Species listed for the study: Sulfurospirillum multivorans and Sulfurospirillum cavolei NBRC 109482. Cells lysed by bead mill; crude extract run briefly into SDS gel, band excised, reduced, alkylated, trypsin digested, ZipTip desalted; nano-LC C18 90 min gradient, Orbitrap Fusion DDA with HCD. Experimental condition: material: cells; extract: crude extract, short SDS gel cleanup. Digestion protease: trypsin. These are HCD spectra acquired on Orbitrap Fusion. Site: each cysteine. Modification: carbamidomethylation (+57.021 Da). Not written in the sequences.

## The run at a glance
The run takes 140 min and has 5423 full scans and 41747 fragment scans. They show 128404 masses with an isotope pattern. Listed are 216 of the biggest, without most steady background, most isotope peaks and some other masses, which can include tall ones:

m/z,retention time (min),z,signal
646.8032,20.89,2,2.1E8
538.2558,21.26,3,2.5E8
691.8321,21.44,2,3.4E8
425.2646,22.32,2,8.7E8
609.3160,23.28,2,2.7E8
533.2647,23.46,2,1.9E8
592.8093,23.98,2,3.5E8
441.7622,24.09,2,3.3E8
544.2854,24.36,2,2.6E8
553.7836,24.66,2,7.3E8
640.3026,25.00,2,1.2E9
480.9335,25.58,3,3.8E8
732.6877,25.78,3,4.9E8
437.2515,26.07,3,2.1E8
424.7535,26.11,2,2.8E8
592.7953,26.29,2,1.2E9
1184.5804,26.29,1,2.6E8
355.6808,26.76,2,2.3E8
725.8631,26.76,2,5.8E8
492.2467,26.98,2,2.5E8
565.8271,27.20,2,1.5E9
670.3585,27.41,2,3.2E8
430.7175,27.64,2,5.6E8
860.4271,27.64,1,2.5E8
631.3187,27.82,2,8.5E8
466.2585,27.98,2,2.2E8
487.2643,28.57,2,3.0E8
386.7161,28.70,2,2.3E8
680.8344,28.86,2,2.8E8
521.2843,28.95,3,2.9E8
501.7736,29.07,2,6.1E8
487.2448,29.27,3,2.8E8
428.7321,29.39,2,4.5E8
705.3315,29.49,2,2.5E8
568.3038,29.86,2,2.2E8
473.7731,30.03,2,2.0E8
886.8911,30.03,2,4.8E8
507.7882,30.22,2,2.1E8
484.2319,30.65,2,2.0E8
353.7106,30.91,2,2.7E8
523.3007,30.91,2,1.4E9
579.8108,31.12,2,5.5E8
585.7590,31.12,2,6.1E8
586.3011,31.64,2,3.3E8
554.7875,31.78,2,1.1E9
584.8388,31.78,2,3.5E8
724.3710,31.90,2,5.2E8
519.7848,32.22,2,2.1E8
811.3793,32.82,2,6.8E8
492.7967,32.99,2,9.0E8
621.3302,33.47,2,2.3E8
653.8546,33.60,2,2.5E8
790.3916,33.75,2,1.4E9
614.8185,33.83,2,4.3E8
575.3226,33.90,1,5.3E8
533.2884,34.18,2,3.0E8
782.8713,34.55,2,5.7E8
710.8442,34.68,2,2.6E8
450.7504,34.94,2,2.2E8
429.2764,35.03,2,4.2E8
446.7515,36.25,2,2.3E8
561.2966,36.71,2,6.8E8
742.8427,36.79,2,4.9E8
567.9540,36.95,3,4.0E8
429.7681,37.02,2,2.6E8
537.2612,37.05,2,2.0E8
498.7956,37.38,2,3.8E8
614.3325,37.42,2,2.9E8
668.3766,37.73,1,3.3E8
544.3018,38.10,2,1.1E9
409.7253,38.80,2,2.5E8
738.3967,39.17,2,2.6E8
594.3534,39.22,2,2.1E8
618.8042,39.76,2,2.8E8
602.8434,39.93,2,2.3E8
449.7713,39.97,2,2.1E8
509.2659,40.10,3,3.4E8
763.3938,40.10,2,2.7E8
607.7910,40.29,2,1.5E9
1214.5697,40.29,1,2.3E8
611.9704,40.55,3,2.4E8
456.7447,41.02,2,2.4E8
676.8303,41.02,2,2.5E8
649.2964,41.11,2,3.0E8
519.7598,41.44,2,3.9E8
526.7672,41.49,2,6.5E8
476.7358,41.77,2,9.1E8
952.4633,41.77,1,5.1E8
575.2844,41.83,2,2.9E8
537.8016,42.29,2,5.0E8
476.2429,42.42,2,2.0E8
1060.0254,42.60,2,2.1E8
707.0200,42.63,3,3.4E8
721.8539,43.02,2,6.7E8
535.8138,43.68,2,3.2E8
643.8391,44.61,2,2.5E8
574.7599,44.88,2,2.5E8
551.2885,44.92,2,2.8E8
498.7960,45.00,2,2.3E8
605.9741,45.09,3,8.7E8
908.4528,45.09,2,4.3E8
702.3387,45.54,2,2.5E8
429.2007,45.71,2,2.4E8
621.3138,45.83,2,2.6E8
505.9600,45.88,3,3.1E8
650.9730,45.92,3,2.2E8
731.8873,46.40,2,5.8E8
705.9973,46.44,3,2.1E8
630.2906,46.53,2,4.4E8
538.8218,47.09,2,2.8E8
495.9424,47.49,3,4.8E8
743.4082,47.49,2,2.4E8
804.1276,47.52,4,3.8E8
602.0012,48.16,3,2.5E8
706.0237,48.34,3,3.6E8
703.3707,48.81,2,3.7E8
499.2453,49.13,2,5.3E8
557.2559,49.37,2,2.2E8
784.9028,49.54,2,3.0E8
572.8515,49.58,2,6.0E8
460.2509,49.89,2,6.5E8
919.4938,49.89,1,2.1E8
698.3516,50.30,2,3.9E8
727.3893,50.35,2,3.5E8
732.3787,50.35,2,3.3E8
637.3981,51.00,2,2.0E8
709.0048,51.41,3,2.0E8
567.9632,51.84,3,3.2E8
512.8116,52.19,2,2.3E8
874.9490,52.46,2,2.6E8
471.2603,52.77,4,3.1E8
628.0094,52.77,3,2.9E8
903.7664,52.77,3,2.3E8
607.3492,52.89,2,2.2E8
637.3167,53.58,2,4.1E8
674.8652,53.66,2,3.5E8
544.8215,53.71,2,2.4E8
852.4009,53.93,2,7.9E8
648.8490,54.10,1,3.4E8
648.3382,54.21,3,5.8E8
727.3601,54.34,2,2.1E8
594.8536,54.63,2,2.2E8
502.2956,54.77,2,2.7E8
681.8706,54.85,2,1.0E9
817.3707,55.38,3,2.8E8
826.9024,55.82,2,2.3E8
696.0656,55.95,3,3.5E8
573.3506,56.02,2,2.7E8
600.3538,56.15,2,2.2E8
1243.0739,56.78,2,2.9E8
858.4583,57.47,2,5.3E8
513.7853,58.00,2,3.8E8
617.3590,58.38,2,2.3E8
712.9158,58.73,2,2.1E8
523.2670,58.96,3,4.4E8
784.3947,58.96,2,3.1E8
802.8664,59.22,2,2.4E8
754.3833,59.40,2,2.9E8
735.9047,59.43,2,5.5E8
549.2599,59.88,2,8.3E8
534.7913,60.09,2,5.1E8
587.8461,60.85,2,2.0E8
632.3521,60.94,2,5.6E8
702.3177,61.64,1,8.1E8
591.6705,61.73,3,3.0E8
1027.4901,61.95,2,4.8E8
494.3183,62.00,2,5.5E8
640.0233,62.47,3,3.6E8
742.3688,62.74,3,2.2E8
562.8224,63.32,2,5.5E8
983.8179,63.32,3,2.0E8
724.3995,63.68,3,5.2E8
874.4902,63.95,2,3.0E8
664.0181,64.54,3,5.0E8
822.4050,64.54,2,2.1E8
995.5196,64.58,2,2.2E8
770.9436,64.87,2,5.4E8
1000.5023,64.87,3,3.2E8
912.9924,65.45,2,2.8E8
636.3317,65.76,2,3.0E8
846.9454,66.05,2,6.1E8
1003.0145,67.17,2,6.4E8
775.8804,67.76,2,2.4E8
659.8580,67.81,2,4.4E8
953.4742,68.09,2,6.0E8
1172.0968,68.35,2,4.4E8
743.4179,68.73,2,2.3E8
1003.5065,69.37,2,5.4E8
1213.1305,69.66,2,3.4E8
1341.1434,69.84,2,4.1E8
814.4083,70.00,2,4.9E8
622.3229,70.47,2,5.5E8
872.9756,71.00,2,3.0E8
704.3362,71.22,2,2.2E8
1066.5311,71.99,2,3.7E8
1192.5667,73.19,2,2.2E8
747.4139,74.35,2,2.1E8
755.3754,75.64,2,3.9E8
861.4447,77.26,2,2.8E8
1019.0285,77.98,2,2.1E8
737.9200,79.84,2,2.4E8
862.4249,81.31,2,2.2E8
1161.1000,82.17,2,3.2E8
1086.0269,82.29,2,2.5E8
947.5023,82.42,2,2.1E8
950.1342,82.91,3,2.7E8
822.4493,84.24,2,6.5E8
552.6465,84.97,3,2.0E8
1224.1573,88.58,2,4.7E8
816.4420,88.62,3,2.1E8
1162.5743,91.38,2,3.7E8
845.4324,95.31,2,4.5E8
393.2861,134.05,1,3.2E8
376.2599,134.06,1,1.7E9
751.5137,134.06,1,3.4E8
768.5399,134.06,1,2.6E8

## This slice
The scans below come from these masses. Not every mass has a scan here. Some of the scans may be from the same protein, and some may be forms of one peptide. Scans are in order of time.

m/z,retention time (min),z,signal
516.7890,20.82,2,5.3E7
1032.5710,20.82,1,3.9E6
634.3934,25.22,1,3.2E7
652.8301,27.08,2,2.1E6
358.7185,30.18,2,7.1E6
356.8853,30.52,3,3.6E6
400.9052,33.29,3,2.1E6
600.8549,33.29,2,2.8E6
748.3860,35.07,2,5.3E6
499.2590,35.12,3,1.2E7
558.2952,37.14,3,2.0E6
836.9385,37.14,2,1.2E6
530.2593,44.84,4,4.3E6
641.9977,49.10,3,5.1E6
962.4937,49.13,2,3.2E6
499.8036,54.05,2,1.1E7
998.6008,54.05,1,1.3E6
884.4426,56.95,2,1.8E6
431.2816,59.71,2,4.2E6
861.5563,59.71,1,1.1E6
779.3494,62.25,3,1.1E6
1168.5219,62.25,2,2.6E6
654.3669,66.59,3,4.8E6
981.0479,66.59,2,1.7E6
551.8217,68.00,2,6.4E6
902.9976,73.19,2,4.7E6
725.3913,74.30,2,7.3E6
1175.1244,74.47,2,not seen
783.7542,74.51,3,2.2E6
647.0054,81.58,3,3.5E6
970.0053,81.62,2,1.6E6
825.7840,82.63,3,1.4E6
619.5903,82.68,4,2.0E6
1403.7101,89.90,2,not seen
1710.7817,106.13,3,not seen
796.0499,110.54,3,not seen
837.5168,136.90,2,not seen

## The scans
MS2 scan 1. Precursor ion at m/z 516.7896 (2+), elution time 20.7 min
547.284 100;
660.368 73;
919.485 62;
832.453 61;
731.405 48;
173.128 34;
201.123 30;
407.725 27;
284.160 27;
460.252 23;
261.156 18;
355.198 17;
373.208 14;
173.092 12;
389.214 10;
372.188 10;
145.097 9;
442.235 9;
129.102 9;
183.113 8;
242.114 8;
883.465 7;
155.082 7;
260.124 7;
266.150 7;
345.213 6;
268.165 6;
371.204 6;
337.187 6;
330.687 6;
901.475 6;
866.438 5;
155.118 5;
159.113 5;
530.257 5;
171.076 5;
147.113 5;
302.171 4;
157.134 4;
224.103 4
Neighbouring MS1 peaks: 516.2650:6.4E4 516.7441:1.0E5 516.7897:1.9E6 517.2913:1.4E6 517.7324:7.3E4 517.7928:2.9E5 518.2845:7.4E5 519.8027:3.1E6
Ranking:
* ISTAISAQNK	firm
Identified fragments: y1-H2O (129.102), int(TA-CO) (145.097), y1 (147.113), int(TA-H2O) (155.082), int(TA) (173.092), a2 (173.128), b2-H2O (183.113), b2 (201.123), int(STA-H2O) (242.114), int(STA) (260.124), y2 (261.156), b3-H2O (284.160), b3 (302.171), y6++ (330.687), a4 (345.213), b4-H2O (355.198), y3-H2O (371.204), y3-NH3 (372.188), b4 (373.208), y3 (389.214), y8-H2O++ (407.725), y4 (460.252), y5-NH3 (530.257), y5 (547.284), y6 (660.368), y7 (731.405), y8 (832.453), y9-H2O (901.475), y9 (919.485)

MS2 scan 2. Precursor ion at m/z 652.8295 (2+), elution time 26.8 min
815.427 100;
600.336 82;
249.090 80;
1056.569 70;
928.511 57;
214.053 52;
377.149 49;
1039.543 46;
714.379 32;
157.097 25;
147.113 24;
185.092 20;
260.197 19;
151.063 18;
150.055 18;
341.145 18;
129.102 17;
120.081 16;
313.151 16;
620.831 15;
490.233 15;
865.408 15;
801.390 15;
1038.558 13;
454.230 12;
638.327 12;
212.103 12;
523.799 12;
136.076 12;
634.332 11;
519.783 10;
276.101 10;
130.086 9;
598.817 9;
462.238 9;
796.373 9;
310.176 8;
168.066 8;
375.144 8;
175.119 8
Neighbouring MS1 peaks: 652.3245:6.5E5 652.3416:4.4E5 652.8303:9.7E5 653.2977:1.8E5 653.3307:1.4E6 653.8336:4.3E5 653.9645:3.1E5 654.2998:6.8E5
Ranking:
* TM[Oxidation]QLTNPNEIK	firm
Identified fragments: y1-H2O (129.102), y1-NH3 (130.086), y1 (147.113), b2-CH4SO (185.092), int(NP) (212.103), b2 (249.090), y2 (260.197), int(M[Oxidation]Q) (276.101), b3-CH4SO (313.151), int(PNE) (341.145), b3 (377.149), int(PNEI) (454.230), a4 (462.238), b4 (490.233), y9-H2O++ (519.783), y5 (600.336), precursor-CH4SO++ (620.831), y6 (714.379), y7 (815.427), y8 (928.511), y9-H2O (1038.558), y9-NH3 (1039.543), y9 (1056.569)

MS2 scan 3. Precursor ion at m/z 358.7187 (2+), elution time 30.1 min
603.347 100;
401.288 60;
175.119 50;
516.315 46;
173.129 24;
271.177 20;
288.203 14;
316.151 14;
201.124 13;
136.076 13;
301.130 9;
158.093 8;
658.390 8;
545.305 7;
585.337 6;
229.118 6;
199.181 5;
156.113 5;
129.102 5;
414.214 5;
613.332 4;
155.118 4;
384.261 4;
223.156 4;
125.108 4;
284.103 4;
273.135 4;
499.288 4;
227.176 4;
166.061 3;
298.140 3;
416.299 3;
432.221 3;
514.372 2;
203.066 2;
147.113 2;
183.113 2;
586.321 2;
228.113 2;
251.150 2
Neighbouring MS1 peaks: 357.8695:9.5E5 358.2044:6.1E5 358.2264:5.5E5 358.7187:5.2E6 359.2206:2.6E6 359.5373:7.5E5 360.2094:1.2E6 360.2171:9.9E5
Ranking: unknown

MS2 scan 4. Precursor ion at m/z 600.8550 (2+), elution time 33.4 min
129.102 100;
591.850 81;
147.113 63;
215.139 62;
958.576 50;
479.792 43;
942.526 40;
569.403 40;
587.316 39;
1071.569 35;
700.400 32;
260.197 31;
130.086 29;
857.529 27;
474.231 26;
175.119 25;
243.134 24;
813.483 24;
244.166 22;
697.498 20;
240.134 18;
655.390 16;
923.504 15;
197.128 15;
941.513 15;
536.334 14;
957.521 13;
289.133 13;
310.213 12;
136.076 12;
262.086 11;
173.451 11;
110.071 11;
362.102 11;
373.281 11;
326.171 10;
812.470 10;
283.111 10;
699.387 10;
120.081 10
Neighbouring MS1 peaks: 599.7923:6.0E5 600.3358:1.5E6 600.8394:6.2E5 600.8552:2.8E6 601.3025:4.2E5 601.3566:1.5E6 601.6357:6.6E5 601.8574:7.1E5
Ranking:
* ELTCKPVLLK	firm
Identified fragments: y1-H2O (129.102), y1-NH3 (130.086), y1 (147.113), int(PV) (197.128), a2 (215.139), b2 (243.134), y2 (260.197), int(TC) (262.086), int(CK) (289.133), int(PVL) (310.213), b3-H2O (326.171), y3 (373.281), y8++ (479.792), y9++ (536.334), y5 (569.403), precursor-H2O++ (591.850), y6 (697.498), y7 (857.529), b8-H2O (923.504), b8 (941.513), y8 (958.576)
Apparently also in the isolation window: KEELLLSPDR (2+), giving y1 (175.119), y4 (474.231), y5 (587.316), y6 (700.400), y7 (813.483), y8 (942.526), y9 (1071.569)

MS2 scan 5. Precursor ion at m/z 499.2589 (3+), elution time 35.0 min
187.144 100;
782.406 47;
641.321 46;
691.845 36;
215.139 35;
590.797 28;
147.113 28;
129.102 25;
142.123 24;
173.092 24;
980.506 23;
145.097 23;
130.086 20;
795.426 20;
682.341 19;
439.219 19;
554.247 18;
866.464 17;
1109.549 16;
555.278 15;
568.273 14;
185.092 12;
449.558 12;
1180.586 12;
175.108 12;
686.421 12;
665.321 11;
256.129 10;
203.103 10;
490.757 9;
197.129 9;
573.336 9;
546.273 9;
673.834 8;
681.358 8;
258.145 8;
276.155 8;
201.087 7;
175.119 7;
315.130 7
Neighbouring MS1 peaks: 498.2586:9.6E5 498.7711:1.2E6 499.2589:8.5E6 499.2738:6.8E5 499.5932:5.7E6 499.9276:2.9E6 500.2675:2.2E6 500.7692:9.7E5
Ranking:
* ITTAENALKDYEK	firm
Identified fragments: y1-H2O (129.102), y1-NH3 (130.086), int(TA-CO) (145.097), y1 (147.113), int(TA) (173.092), int(TT-CO) (175.108), int(TT-H2O) (185.092), a2 (187.144), b2-H2O (197.129), int(AE) (201.087), int(TT) (203.103), b2 (215.139), y2-H2O (258.145), y2 (276.155), int(AEN) (315.130), y3 (439.219), y8++ (490.757), y9-H2O++ (546.273), y4 (554.247), y9++ (555.278), y10++ (590.797), y11++ (641.321), y5-NH3 (665.321), y5 (682.341), y12++ (691.845), y6 (795.426), y7 (866.464), y8 (980.506), y9 (1109.549), y10 (1180.586)

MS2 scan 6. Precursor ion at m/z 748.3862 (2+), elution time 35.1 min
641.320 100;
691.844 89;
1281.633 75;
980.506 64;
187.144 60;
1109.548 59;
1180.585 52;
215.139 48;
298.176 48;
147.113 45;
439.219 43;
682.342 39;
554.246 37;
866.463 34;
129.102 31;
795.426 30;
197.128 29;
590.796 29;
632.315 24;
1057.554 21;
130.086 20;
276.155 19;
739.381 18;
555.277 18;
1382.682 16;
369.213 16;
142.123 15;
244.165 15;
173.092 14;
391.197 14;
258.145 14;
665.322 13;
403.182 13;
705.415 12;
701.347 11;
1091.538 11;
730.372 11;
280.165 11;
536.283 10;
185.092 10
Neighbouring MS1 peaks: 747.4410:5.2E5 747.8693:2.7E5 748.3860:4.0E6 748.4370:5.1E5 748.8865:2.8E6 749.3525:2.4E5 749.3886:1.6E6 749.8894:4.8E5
Same neutral mass as scan 5, in a different charge state and at about the same time. The peaks in common include scan 5's y7, y8, y9, y9++, y10, y10++, y11++ and y12++.
Ranking:
* ITTAENALKDYEK	firm
Identified fragments: y1-H2O (129.102), y1-NH3 (130.086), y1 (147.113), int(TA) (173.092), a2 (187.144), b2-H2O (197.128), b2 (215.139), y2-H2O (258.145), y2 (276.155), b3-H2O (298.176), b4-H2O (369.213), int(TTAE) (403.182), y3 (439.219), y4 (554.246), y9++ (555.277), y10++ (590.796), y11-H2O++ (632.315), y11++ (641.320), y5 (682.342), y12++ (691.844), b7 (701.347), precursor-H2O++ (739.381), y6 (795.426), y7 (866.463), y8 (980.506), b10 (1057.554), y9-H2O (1091.538), y9 (1109.548), y10 (1180.585), y11 (1281.633), y12 (1382.682)

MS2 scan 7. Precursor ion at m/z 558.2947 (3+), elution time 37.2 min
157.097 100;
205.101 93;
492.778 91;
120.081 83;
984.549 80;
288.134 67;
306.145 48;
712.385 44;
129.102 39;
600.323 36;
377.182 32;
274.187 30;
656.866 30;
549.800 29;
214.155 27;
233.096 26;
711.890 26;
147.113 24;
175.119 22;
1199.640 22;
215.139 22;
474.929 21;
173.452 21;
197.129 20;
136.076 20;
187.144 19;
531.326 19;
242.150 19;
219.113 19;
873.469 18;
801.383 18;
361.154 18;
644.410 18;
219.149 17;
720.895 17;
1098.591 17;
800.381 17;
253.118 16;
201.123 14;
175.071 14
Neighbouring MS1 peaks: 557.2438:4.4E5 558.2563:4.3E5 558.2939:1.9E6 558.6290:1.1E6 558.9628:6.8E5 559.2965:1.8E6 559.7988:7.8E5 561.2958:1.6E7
Ranking:
* TMQLTNPNEIKEVR	firm
Identified fragments: y1 (175.119), int(LT-CO) (187.144), int(LT-H2O) (197.129), a2 (205.101), int(QL-CO) (214.155), int(LT) (215.139), b2 (233.096), int(QL) (242.150), y2 (274.187), b3 (361.154), y8++ (492.778), y4 (531.326), y9++ (549.800), y10++ (600.323), y5 (644.410), y11++ (656.866), y12-H2O++ (711.890), y12-NH3++ (712.385), y12++ (720.895), y8 (984.549), y9 (1098.591), y10 (1199.640)

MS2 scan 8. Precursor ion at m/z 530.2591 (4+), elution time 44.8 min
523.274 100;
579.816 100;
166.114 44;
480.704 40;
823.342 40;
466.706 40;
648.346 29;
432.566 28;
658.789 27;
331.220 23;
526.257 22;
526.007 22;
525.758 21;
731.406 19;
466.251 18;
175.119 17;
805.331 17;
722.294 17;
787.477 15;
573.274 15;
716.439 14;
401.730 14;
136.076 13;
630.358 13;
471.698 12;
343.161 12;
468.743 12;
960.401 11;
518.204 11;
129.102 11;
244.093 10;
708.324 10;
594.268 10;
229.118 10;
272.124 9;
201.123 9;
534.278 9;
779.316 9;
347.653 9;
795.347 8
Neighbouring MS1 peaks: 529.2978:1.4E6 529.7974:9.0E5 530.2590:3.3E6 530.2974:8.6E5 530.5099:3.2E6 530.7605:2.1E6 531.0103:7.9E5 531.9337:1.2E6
Ranking:
* MDRDGFTHINEVIGSDRR	firm
Identified fragments: y2++ (166.114), y1 (175.119), int(EV-CO) (201.123), int(EV) (229.118), int(NE) (244.093), y2 (331.220), int(NEV) (343.161), y7++ (401.730), y11+++ (432.566), y8++ (466.251), y16++++ (468.743), b8-H2O++ (471.698), b8++ (480.704), b4 (518.204), y9++ (523.274), precursor-H2O++++ (525.758), precursor-NH3++++ (526.007), precursor-NH3++++ M+1 (526.257), y14+++ (534.278), y5-NH3 (573.274), y10++ (579.816), b10++ (594.268), y11++ (648.346), b11++ (658.789), b12++ (708.324), b6 (722.294), a7 (795.347), b7-H2O (805.331), b7 (823.342), b8 (960.401)

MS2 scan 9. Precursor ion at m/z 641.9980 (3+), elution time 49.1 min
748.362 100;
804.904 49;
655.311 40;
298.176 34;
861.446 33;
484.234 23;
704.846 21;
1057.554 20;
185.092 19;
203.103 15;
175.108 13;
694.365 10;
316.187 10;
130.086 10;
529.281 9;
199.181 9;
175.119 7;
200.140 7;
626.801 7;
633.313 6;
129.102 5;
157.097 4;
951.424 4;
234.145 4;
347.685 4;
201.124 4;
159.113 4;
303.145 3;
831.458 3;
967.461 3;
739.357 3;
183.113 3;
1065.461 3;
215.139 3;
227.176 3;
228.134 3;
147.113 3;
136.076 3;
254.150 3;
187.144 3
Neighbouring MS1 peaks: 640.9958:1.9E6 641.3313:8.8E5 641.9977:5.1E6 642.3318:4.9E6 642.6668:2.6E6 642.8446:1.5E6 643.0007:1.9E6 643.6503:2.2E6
Ranking:
* TTLISVGGIDSADEAYRR	firm
Identified fragments: int(VG-CO) (129.102), imm Y (136.076), int(VG) (157.097), a2 (175.108), y1 (175.119), int(IS-H2O) (183.113), b2-H2O (185.092), int(TL-CO) (187.144), int(LI-CO) (199.181), int(IS) (201.124), b2 (203.103), int(TL) (215.139), int(LI) (227.176), int(GGI) (228.134), b3-H2O (298.176), b3 (316.187), y5++ (347.685), y8++ (484.234), y11++ (626.801), y12++ (655.311), y5 (694.365), y13++ (704.846), y14-H2O++ (739.357), y14++ (748.362), y15++ (804.904), y16++ (861.446), y8 (967.461), y9-NH3 (1065.461)

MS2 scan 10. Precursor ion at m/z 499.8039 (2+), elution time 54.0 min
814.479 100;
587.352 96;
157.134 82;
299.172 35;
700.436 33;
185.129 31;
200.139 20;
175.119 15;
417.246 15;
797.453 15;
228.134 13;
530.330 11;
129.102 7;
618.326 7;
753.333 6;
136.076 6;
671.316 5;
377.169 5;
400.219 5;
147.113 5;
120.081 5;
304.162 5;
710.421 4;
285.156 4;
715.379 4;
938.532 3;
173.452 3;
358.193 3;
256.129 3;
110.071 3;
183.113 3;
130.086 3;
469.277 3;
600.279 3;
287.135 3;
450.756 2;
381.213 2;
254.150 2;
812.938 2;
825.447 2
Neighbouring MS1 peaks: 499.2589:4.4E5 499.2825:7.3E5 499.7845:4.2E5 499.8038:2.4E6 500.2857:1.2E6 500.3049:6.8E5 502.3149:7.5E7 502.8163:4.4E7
Ranking:
* AINLGILER	firm
Identified fragments: a2 (157.134), y1 (175.119), b2 (185.129), int(IN-CO) (200.139), int(IN) (228.134), int(NLG) (285.156), y2-NH3 (287.135), b3 (299.172), y2 (304.162), y3-NH3 (400.219), y3 (417.246), b5 (469.277), y4 (530.330), y5 (587.352), y6 (700.436), y7-NH3 (797.453), y7 (814.479)

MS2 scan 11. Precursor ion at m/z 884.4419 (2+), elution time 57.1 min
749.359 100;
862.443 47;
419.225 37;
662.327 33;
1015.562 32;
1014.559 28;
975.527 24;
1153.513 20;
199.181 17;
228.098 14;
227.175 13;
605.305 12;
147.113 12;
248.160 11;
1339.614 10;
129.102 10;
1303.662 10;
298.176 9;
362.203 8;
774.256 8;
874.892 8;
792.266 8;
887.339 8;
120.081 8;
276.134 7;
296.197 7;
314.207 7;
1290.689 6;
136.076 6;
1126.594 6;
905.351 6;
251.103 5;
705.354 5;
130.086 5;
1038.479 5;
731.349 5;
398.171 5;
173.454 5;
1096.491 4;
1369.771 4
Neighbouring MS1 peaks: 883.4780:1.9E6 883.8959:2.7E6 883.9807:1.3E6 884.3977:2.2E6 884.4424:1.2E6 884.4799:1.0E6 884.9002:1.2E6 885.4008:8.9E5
Ranking:
* TTLISVGGIDSADEAYR	tentative
Identified fragments: imm Y (136.076), b3-H2O (298.176), y10 (1096.491), y11 (1153.513), y13 (1339.614)

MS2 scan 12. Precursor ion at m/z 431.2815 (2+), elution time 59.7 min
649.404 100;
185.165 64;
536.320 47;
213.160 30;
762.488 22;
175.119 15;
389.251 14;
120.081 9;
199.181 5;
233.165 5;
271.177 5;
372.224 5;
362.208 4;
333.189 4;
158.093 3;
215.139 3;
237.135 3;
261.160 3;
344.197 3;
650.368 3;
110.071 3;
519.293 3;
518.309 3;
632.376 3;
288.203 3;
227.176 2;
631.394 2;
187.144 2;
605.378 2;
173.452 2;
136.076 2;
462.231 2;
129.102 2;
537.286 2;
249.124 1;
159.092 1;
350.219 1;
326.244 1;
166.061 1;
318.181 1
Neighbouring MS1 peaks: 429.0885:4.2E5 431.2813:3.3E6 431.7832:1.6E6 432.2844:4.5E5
Ranking:
* VLLFTLR	firm
Identified fragments: imm F (120.081), y1-NH3 (158.093), y1 (175.119), a2 (185.165), int(TL-CO) (187.144), int(LL-CO) (199.181), b2 (213.160), int(TL) (215.139), int(LL) (227.176), int(LF-CO) (233.165), int(FT) (249.124), int(LF) (261.160), y2-NH3 (271.177), y2 (288.203), b3 (326.244), int(LFT-H2O) (344.197), int(LFT) (362.208), y3-NH3 (372.224), y3 (389.251), y4-H2O (518.309), y4-NH3 (519.293), y4 (536.320), y5-H2O (631.394), y5-NH3 (632.376), y5 (649.404), y6 (762.488)

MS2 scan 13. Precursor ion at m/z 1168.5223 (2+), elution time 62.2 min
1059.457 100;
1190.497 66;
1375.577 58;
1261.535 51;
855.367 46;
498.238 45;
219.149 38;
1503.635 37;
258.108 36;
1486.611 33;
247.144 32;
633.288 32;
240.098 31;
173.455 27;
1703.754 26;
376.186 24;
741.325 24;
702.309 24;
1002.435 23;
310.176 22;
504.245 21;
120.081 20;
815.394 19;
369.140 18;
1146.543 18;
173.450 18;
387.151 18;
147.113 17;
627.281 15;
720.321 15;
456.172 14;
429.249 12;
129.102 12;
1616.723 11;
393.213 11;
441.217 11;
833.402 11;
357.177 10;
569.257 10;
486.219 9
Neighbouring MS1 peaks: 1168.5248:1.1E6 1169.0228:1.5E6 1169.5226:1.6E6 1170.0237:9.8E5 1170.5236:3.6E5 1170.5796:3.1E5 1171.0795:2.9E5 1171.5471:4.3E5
Ranking:
* FVEQESIQNAMGFNNEGMYK	firm
Identified fragments: imm F (120.081), y1-H2O (129.102), y1 (147.113), a2 (219.149), int(EQ-H2O) (240.098), b2 (247.144), int(EQ) (258.108), y2 (310.176), int(VEQ) (357.177), int(EQE-H2O) (369.140), b3 (376.186), int(EQE) (387.151), y3 (441.217), int(VEQE) (486.219), y4 (498.238), b4 (504.245), y5 (627.281), b5 (633.288), b6-H2O (702.309), b6 (720.321), y6 (741.325), b7-H2O (815.394), b7 (833.402), y7 (855.367), y8 (1002.435), y9 (1059.457), b10 (1146.543), y10 (1190.497), y11 (1261.535), y12 (1375.577), y13-NH3 (1486.611), y13 (1503.635), y14 (1616.723), y15 (1703.754)

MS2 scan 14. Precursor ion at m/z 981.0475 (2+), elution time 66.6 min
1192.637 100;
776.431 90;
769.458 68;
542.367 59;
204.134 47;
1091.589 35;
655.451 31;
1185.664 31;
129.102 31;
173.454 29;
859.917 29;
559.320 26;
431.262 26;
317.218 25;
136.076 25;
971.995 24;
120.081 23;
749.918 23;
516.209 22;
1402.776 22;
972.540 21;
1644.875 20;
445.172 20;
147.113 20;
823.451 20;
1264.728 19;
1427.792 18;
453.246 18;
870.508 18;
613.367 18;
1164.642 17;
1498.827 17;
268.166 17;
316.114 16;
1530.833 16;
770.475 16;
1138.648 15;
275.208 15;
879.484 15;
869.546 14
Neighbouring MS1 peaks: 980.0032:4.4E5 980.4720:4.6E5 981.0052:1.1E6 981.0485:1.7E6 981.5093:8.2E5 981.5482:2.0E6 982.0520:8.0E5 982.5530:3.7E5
Ranking:
* RLETLYPFATPLGANIGK	firm
Identified fragments: imm F (120.081), y1-H2O (129.102), imm Y (136.076), y1 (147.113), y2 (204.134), int(PLG) (268.166), y3 (317.218), y4 (431.262), int(PLGAN) (453.246), y6 (559.320), b5 (613.367), y8 (769.458), b6 (776.431), y9 (870.508), b16++ (879.484), precursor-NH3++ (972.540), b9 (1091.589), a10 (1164.642), y12 (1185.664), b10 (1192.637), b12 (1402.776), b14 (1530.833), b15 (1644.875)

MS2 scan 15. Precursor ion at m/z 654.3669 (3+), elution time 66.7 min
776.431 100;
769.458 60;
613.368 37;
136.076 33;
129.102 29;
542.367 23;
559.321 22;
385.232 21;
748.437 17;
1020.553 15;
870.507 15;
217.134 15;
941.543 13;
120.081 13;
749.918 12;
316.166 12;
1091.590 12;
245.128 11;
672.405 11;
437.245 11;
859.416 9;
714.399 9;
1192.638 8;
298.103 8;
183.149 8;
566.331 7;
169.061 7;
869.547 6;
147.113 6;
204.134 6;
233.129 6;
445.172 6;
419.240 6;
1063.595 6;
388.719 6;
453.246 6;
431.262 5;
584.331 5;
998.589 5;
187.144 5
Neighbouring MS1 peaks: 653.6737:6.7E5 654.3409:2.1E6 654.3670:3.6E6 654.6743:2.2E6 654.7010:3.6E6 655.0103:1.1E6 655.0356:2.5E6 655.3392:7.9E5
The same neutral mass as scan 14, at another charge and at about the same time. The peaks in common include scan 14's b9, b10, y1, y2, y4, y6, y8 and y9.
Ranking:
* RLETLYPFATPLGANIGK	firm
Identified fragments: imm F (120.081), y1-H2O (129.102), imm Y (136.076), y1 (147.113), y2 (204.134), int(PF-CO) (217.134), int(PF) (245.128), int(PFA) (316.166), y8++ (385.232), b6++ (388.719), y4 (431.262), b7++ (437.245), int(PLGAN) (453.246), y6 (559.321), int(PLGANI) (566.331), y12-H2O++ (584.331), b5 (613.368), y7 (672.405), a6 (748.437), y8 (769.458), b6 (776.431), y9 (870.507), y10 (941.543), b8 (1020.553), a9 (1063.595), b9 (1091.590), b10 (1192.638)

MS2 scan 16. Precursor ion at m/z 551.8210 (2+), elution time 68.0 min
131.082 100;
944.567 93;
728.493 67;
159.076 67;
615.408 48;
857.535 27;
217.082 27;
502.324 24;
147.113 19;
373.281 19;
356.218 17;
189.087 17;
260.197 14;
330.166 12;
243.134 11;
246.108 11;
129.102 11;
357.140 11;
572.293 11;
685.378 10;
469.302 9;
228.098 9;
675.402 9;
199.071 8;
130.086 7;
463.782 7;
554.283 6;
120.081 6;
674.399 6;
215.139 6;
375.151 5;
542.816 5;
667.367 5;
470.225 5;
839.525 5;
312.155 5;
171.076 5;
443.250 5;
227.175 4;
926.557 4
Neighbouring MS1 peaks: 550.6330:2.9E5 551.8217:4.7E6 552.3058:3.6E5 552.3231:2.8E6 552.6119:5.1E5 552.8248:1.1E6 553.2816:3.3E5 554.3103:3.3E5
Ranking:
* SASELLELLK	firm
Identified fragments: y1-H2O (129.102), y1-NH3 (130.086), a2 (131.082), y1 (147.113), b2 (159.076), int(SE-CO) (189.087), int(SE-H2O) (199.071), int(EL-CO) (215.139), int(SE) (217.082), int(LL) (227.175), b3-H2O (228.098), int(EL) (243.134), b3 (246.108), y2 (260.197), int(SEL-H2O) (312.155), int(SEL) (330.166), int(ELL) (356.218), b4-H2O (357.140), y3 (373.281), b4 (375.151), int(SELL) (443.250), y8-H2O++ (463.782), int(LLEL) (469.302), b5-H2O (470.225), y4 (502.324), precursor-H2O++ (542.816), y5 (615.408), y6 (728.493), y7-H2O (839.525), y7 (857.535), y8-H2O (926.557), y8 (944.567)

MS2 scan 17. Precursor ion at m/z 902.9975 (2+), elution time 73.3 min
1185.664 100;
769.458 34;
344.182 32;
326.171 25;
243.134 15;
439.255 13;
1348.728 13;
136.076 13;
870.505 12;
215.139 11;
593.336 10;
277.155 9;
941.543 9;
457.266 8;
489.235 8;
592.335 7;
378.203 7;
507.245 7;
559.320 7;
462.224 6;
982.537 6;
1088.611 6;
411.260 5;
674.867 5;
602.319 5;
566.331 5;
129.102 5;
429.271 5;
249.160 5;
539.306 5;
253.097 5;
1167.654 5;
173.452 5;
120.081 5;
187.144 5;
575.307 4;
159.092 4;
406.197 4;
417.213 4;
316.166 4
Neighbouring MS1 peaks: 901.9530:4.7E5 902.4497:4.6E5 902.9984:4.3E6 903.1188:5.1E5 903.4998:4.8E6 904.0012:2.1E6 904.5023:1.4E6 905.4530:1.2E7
Relative to scan 15, the neutral mass is about 156.10 Da lighter. The peaks in common include that scan's y6, y8, y9 and y10. Moved by the same mass: that scan's b5 to 457.266 (b4 here).
Ranking:
* LETLYPFATPLGANIGK	firm
Identified fragments: imm F (120.081), y1-H2O (129.102), imm Y (136.076), a2 (215.139), b2 (243.134), int(LY-CO) (249.160), int(LY) (277.155), int(PFA) (316.166), b3-H2O (326.171), b3 (344.182), int(TLY) (378.203), int(PFAT) (417.213), a4 (429.271), b4-H2O (439.255), b4 (457.266), int(ETLY) (507.245), y6 (559.320), int(PLGANI) (566.331), y12++ (593.336), b5-H2O (602.319), y13++ (674.867), y8 (769.458), y9 (870.505), y10 (941.543), y11 (1088.611), y12-H2O (1167.654), y12 (1185.664), y13 (1348.728)

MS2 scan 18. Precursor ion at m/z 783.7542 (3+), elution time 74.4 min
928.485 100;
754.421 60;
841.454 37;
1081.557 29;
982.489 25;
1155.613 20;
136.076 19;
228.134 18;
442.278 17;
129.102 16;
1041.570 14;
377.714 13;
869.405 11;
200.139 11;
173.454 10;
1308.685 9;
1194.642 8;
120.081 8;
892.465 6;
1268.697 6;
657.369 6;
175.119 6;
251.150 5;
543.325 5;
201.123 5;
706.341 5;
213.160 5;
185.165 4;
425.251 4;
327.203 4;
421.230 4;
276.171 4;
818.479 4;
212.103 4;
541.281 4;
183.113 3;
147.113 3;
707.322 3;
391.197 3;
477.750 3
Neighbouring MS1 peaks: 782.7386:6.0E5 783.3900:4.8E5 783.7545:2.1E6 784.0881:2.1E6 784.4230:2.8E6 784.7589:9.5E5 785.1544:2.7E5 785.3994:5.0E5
Ranking:
* FKDLSDYLVINISSPNTPGLR	firm
Identified fragments: imm F (120.081), imm Y (136.076), y1 (175.119), int(LS-H2O) (183.113), int(LV-CO) (185.165), int(IN-CO) (200.139), int(LS) (201.123), int(PN) (212.103), int(LV) (213.160), int(IN) (228.134), b2 (276.171), int(VIN) (327.203), y7++ (377.714), b3 (391.197), y8++ (421.230), y4-NH3 (425.251), y4 (442.278), b9++ (541.281), y5 (543.325), y6 (657.369), b6 (706.341), y7 (754.421), y8 (841.454), b7 (869.405), y9 (928.485), b8 (982.489), y10 (1041.570), b9 (1081.557), y11 (1155.613), b10 (1194.642), y12 (1268.697), b11 (1308.685)

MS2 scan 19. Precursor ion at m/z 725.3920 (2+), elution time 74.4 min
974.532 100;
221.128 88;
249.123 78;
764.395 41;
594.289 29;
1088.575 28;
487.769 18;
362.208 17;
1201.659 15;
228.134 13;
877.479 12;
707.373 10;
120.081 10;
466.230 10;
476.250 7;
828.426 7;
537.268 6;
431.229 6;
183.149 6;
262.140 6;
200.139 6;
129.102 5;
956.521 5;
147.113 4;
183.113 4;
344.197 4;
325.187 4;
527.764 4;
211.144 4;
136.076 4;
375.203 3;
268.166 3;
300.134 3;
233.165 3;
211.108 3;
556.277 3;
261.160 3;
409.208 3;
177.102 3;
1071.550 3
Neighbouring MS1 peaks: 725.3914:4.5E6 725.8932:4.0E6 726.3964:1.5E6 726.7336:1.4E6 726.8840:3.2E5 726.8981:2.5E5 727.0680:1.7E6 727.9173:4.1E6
Ranking:
* TFLNPLGLGAGFDK	firm
Identified fragments: imm F (120.081), y1-H2O (129.102), y1 (147.113), int(PL-CO) (183.149), int(LN-CO) (200.139), int(PL) (211.144), a2 (221.128), int(LN) (228.134), int(FL-CO) (233.165), b2 (249.123), int(FL) (261.160), y2 (262.140), int(PLG) (268.166), int(LNP) (325.187), b3-H2O (344.197), b3 (362.208), int(FLN) (375.203), y3 (409.208), y4 (466.230), b4 (476.250), y10++ (487.769), y5 (537.268), b5-NH3 (556.277), y6 (594.289), y7 (707.373), y8 (764.395), y9 (877.479), y10-H2O (956.521), y10 (974.532), y11-NH3 (1071.550), y11 (1088.575), y12 (1201.659)

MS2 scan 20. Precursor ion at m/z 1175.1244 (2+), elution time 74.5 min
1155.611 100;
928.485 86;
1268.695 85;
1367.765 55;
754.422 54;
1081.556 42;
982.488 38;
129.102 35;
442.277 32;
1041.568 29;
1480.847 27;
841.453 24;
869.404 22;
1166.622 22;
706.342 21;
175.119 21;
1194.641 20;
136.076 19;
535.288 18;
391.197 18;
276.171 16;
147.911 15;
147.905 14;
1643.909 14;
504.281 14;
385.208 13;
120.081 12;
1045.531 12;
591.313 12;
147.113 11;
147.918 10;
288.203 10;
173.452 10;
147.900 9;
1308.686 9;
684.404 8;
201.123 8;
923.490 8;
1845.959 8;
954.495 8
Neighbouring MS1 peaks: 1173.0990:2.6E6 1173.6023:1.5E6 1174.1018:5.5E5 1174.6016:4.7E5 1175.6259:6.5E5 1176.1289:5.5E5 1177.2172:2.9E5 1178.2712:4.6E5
Same neutral mass as scan 18, in a different charge state and at about the same time. Shared peaks include that scan's y1, y4, y7, y8, y9, y10, y11 and y12.
Ranking:
* FKDLSDYLVINISSPNTPGLR	firm
Identified fragments: imm F (120.081), imm Y (136.076), y1 (175.119), int(LS) (201.123), b2 (276.171), y2 (288.203), int(ISSP) (385.208), b3 (391.197), y4 (442.277), b4 (504.281), b5 (591.313), b6 (706.342), y7 (754.422), y8 (841.453), b7 (869.404), y17++ (923.490), y9 (928.485), b17++ (954.495), b8 (982.488), y10 (1041.568), b9 (1081.556), y11 (1155.611), precursor-NH3++ (1166.622), b10 (1194.641), y12 (1268.695), b11 (1308.686), y13 (1367.765), y14 (1480.847), y15 (1643.909), y17 (1845.959)

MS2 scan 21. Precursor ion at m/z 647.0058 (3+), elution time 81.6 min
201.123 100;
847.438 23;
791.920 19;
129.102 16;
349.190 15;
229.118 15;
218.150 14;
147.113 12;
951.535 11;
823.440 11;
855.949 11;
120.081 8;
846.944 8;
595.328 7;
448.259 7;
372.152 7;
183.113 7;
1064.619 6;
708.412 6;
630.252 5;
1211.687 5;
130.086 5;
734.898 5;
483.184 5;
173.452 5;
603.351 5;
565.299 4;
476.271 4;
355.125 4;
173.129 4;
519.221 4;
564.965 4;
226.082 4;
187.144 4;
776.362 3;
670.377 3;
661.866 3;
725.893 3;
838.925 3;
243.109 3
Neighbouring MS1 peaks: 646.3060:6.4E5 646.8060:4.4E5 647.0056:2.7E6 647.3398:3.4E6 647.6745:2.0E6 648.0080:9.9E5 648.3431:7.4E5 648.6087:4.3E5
Ranking:
* DLQNEQFIKDLFVMAK	firm
Identified fragments: imm F (120.081), y1-H2O (129.102), y1-NH3 (130.086), y1 (147.113), a2 (201.123), y2 (218.150), b2 (229.118), int(QN) (243.109), y3 (349.190), int(QNE) (372.152), y4 (448.259), y8++ (476.271), int(NEQF) (519.221), y5 (595.328), y11-NH3++ (661.866), y11++ (670.377), y6 (708.412), y12-H2O++ (725.893), y12++ (734.898), y13++ (791.920), y7 (823.440), y14-H2O++ (846.944), y14-NH3++ (847.438), y14++ (855.949), y8 (951.535), y9 (1064.619), y10 (1211.687)

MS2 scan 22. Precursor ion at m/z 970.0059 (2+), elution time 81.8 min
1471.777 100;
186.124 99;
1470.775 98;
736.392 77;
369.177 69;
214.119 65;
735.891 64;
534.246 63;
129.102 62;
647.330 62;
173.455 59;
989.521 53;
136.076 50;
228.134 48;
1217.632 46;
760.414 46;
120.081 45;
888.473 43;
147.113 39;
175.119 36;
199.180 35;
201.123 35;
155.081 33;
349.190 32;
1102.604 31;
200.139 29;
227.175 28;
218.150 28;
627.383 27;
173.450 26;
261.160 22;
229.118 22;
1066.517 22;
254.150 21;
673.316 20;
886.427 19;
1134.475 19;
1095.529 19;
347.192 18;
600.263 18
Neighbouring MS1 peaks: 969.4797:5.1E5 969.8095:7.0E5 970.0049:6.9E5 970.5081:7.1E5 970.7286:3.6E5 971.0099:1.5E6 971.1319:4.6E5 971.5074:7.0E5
The same neutral mass as scan 21, at another charge and at about the same time. The peaks in common include that scan's b2, y1, y2 and y3.
Ranking:
* DLQNEQFIKDLFVMAK	good
Identified fragments: imm F (120.081), y1-H2O (129.102), y1 (147.113), y2-H2O (200.139), a2 (201.123), y2 (218.150), b2 (229.118), y3 (349.190), b5 (600.263)

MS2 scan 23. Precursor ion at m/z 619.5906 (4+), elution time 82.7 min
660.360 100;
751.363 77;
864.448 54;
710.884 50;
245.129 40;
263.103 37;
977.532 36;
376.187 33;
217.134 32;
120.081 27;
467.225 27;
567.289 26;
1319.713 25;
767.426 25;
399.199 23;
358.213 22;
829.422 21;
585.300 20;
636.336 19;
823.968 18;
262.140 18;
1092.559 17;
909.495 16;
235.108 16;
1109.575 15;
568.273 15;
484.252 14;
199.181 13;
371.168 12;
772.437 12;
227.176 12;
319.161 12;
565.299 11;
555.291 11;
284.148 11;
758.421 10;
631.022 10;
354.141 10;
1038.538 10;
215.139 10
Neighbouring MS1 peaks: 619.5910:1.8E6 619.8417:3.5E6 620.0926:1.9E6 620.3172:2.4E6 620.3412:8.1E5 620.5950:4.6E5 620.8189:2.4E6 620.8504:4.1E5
Ranking:
* QGANLTPFILTPLAEHFLIHDK	firm
Identified fragments: imm F (120.081), int(IL-CO) (199.181), int(LT) (215.139), int(PF-CO) (217.134), int(IL) (227.176), int(PF) (245.129), y2 (262.140), b4-NH3 (354.141), int(PFI) (358.213), b4 (371.168), y3 (399.199), b5-NH3 (467.225), b5 (484.252), y9++ (555.291), b6-H2O (567.289), b6-NH3 (568.273), b6 (585.300), y16+++ (631.022), y11++ (660.360), y12++ (710.884), y13-H2O++ (758.421), y13++ (767.426), y6 (772.437), y14++ (823.968), b8 (829.422), y7 (909.495), y8 (1038.538), y9-NH3 (1092.559), y9 (1109.575), y11 (1319.713)
Apparently also in the isolation window: FDLLDAFVDGK (2+), giving b2 (263.103), y3 (319.161), b3 (376.187), y5 (565.299), y6 (636.336), y7 (751.363), y8 (864.448), y9 (977.532)

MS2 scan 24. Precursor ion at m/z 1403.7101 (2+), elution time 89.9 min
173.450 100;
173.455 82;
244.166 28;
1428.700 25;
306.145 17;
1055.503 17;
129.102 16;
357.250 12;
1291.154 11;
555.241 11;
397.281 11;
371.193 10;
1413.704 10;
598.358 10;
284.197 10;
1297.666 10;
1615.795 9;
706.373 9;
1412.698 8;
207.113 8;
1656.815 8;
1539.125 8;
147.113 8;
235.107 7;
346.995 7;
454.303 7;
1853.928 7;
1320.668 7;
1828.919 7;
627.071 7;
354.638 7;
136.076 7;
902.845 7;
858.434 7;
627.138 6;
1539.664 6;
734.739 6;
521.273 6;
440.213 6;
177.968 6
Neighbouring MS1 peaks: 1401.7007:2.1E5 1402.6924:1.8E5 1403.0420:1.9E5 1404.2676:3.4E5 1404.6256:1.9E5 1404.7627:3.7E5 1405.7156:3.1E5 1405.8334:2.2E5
Ranking: unknown

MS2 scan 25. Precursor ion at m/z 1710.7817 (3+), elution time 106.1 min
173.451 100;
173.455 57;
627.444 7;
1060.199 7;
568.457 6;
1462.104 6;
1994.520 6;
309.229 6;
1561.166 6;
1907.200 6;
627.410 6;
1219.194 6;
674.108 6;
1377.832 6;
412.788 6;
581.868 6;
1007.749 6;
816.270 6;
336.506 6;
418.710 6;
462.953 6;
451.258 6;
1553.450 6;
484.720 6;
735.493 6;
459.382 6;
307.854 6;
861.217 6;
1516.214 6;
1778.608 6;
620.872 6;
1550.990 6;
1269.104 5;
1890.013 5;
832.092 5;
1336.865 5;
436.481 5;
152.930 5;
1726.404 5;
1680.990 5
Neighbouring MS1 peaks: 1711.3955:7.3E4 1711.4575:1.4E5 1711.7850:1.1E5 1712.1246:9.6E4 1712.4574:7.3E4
Ranking: unassigned

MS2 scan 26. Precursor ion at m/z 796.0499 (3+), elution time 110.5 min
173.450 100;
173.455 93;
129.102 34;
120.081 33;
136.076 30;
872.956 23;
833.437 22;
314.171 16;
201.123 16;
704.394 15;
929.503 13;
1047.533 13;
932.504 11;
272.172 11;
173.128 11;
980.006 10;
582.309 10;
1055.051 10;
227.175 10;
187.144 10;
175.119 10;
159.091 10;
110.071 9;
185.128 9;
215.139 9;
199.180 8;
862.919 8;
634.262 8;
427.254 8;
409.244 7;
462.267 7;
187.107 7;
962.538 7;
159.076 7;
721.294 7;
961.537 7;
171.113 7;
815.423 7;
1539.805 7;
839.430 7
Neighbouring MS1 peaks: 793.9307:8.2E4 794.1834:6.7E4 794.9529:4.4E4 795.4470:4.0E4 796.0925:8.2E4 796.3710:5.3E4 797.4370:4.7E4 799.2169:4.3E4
Ranking: unassigned

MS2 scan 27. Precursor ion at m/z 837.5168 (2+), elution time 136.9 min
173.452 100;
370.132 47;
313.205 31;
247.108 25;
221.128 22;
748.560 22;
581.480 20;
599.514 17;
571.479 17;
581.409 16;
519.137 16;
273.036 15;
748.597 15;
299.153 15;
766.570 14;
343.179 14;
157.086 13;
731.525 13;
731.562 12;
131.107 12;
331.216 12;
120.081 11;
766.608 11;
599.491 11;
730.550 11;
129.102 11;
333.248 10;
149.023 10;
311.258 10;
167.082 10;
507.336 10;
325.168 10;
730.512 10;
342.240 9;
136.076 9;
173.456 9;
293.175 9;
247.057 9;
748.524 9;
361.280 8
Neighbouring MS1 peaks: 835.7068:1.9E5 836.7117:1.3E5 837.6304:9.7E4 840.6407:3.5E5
Ranking: no reliable match

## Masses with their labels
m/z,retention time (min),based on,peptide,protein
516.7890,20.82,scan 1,ISTAISAQNK,rpmC
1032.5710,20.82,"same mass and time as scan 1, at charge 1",ISTAISAQNK,rpmC
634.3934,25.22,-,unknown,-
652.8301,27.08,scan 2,TM[Oxidation]QLTNPNEIK,rpmC
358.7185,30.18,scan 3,unknown,-
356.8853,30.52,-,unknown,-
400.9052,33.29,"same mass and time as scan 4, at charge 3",ELTCKPVLLK,pyrD
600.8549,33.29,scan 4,ELTCKPVLLK,pyrD
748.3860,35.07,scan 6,ITTAENALKDYEK,pyrD
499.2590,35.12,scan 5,ITTAENALKDYEK,pyrD
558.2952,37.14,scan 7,TMQLTNPNEIKEVR,rpmC
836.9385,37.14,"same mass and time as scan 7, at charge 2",TMQLTNPNEIKEVR,rpmC
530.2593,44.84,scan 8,MDRDGFTHINEVIGSDRR,pyrD
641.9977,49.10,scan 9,TTLISVGGIDSADEAYRR,pyrD
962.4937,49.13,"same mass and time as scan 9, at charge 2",TTLISVGGIDSADEAYRR,pyrD
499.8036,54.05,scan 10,AINLGILER,pyrD
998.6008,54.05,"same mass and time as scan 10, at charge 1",AINLGILER,pyrD
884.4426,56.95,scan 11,TTLISVGGIDSADEAYR (uncertain),"pyrD, if the peptide is right"
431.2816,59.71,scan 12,VLLFTLR,rpmC
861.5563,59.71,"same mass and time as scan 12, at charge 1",VLLFTLR,rpmC
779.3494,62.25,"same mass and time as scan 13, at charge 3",FVEQESIQNAMGFNNEGMYK,pyrD
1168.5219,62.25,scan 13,FVEQESIQNAMGFNNEGMYK,pyrD
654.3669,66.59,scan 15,RLETLYPFATPLGANIGK,pyrD
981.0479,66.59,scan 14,RLETLYPFATPLGANIGK,pyrD
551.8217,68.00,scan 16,SASELLELLK,rpmC
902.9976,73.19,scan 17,LETLYPFATPLGANIGK,pyrD
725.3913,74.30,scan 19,TFLNPLGLGAGFDK,pyrD
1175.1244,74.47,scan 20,FKDLSDYLVINISSPNTPGLR,pyrD
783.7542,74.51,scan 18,FKDLSDYLVINISSPNTPGLR,pyrD
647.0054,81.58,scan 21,DLQNEQFIKDLFVMAK,pyrD
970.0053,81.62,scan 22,DLQNEQFIKDLFVMAK,pyrD
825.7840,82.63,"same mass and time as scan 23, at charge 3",QGANLTPFILTPLAEHFLIHDK,pyrD
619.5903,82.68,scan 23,QGANLTPFILTPLAEHFLIHDK,pyrD
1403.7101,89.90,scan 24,unknown,-
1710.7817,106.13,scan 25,unknown,-
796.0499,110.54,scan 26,unknown,-
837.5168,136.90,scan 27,unknown,-

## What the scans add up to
- Scans 1, 2, 7, 12 and 16: 5 peptides of Large ribosomal subunit protein uL29 (rpmC, A0AA86AQC0). These scans cover residues 10-19, 23-29, 34-47 and 53-62 of its 62 residues.
- Scans 4, 5, 6, 8, 9, 10, 13, 14, 15, 17, 18, 19, 20, 21, 22 and 23: 12 peptides of Dihydroorotate dehydrogenase (quinone) (pyrD, A0AA86E2H2). These scans cover residues 30-51, 61-74, 111-130, 134-151, 154-166, 171-217, 287-304 and 328-354 of its 354 residues. Scan 11 may belong here too.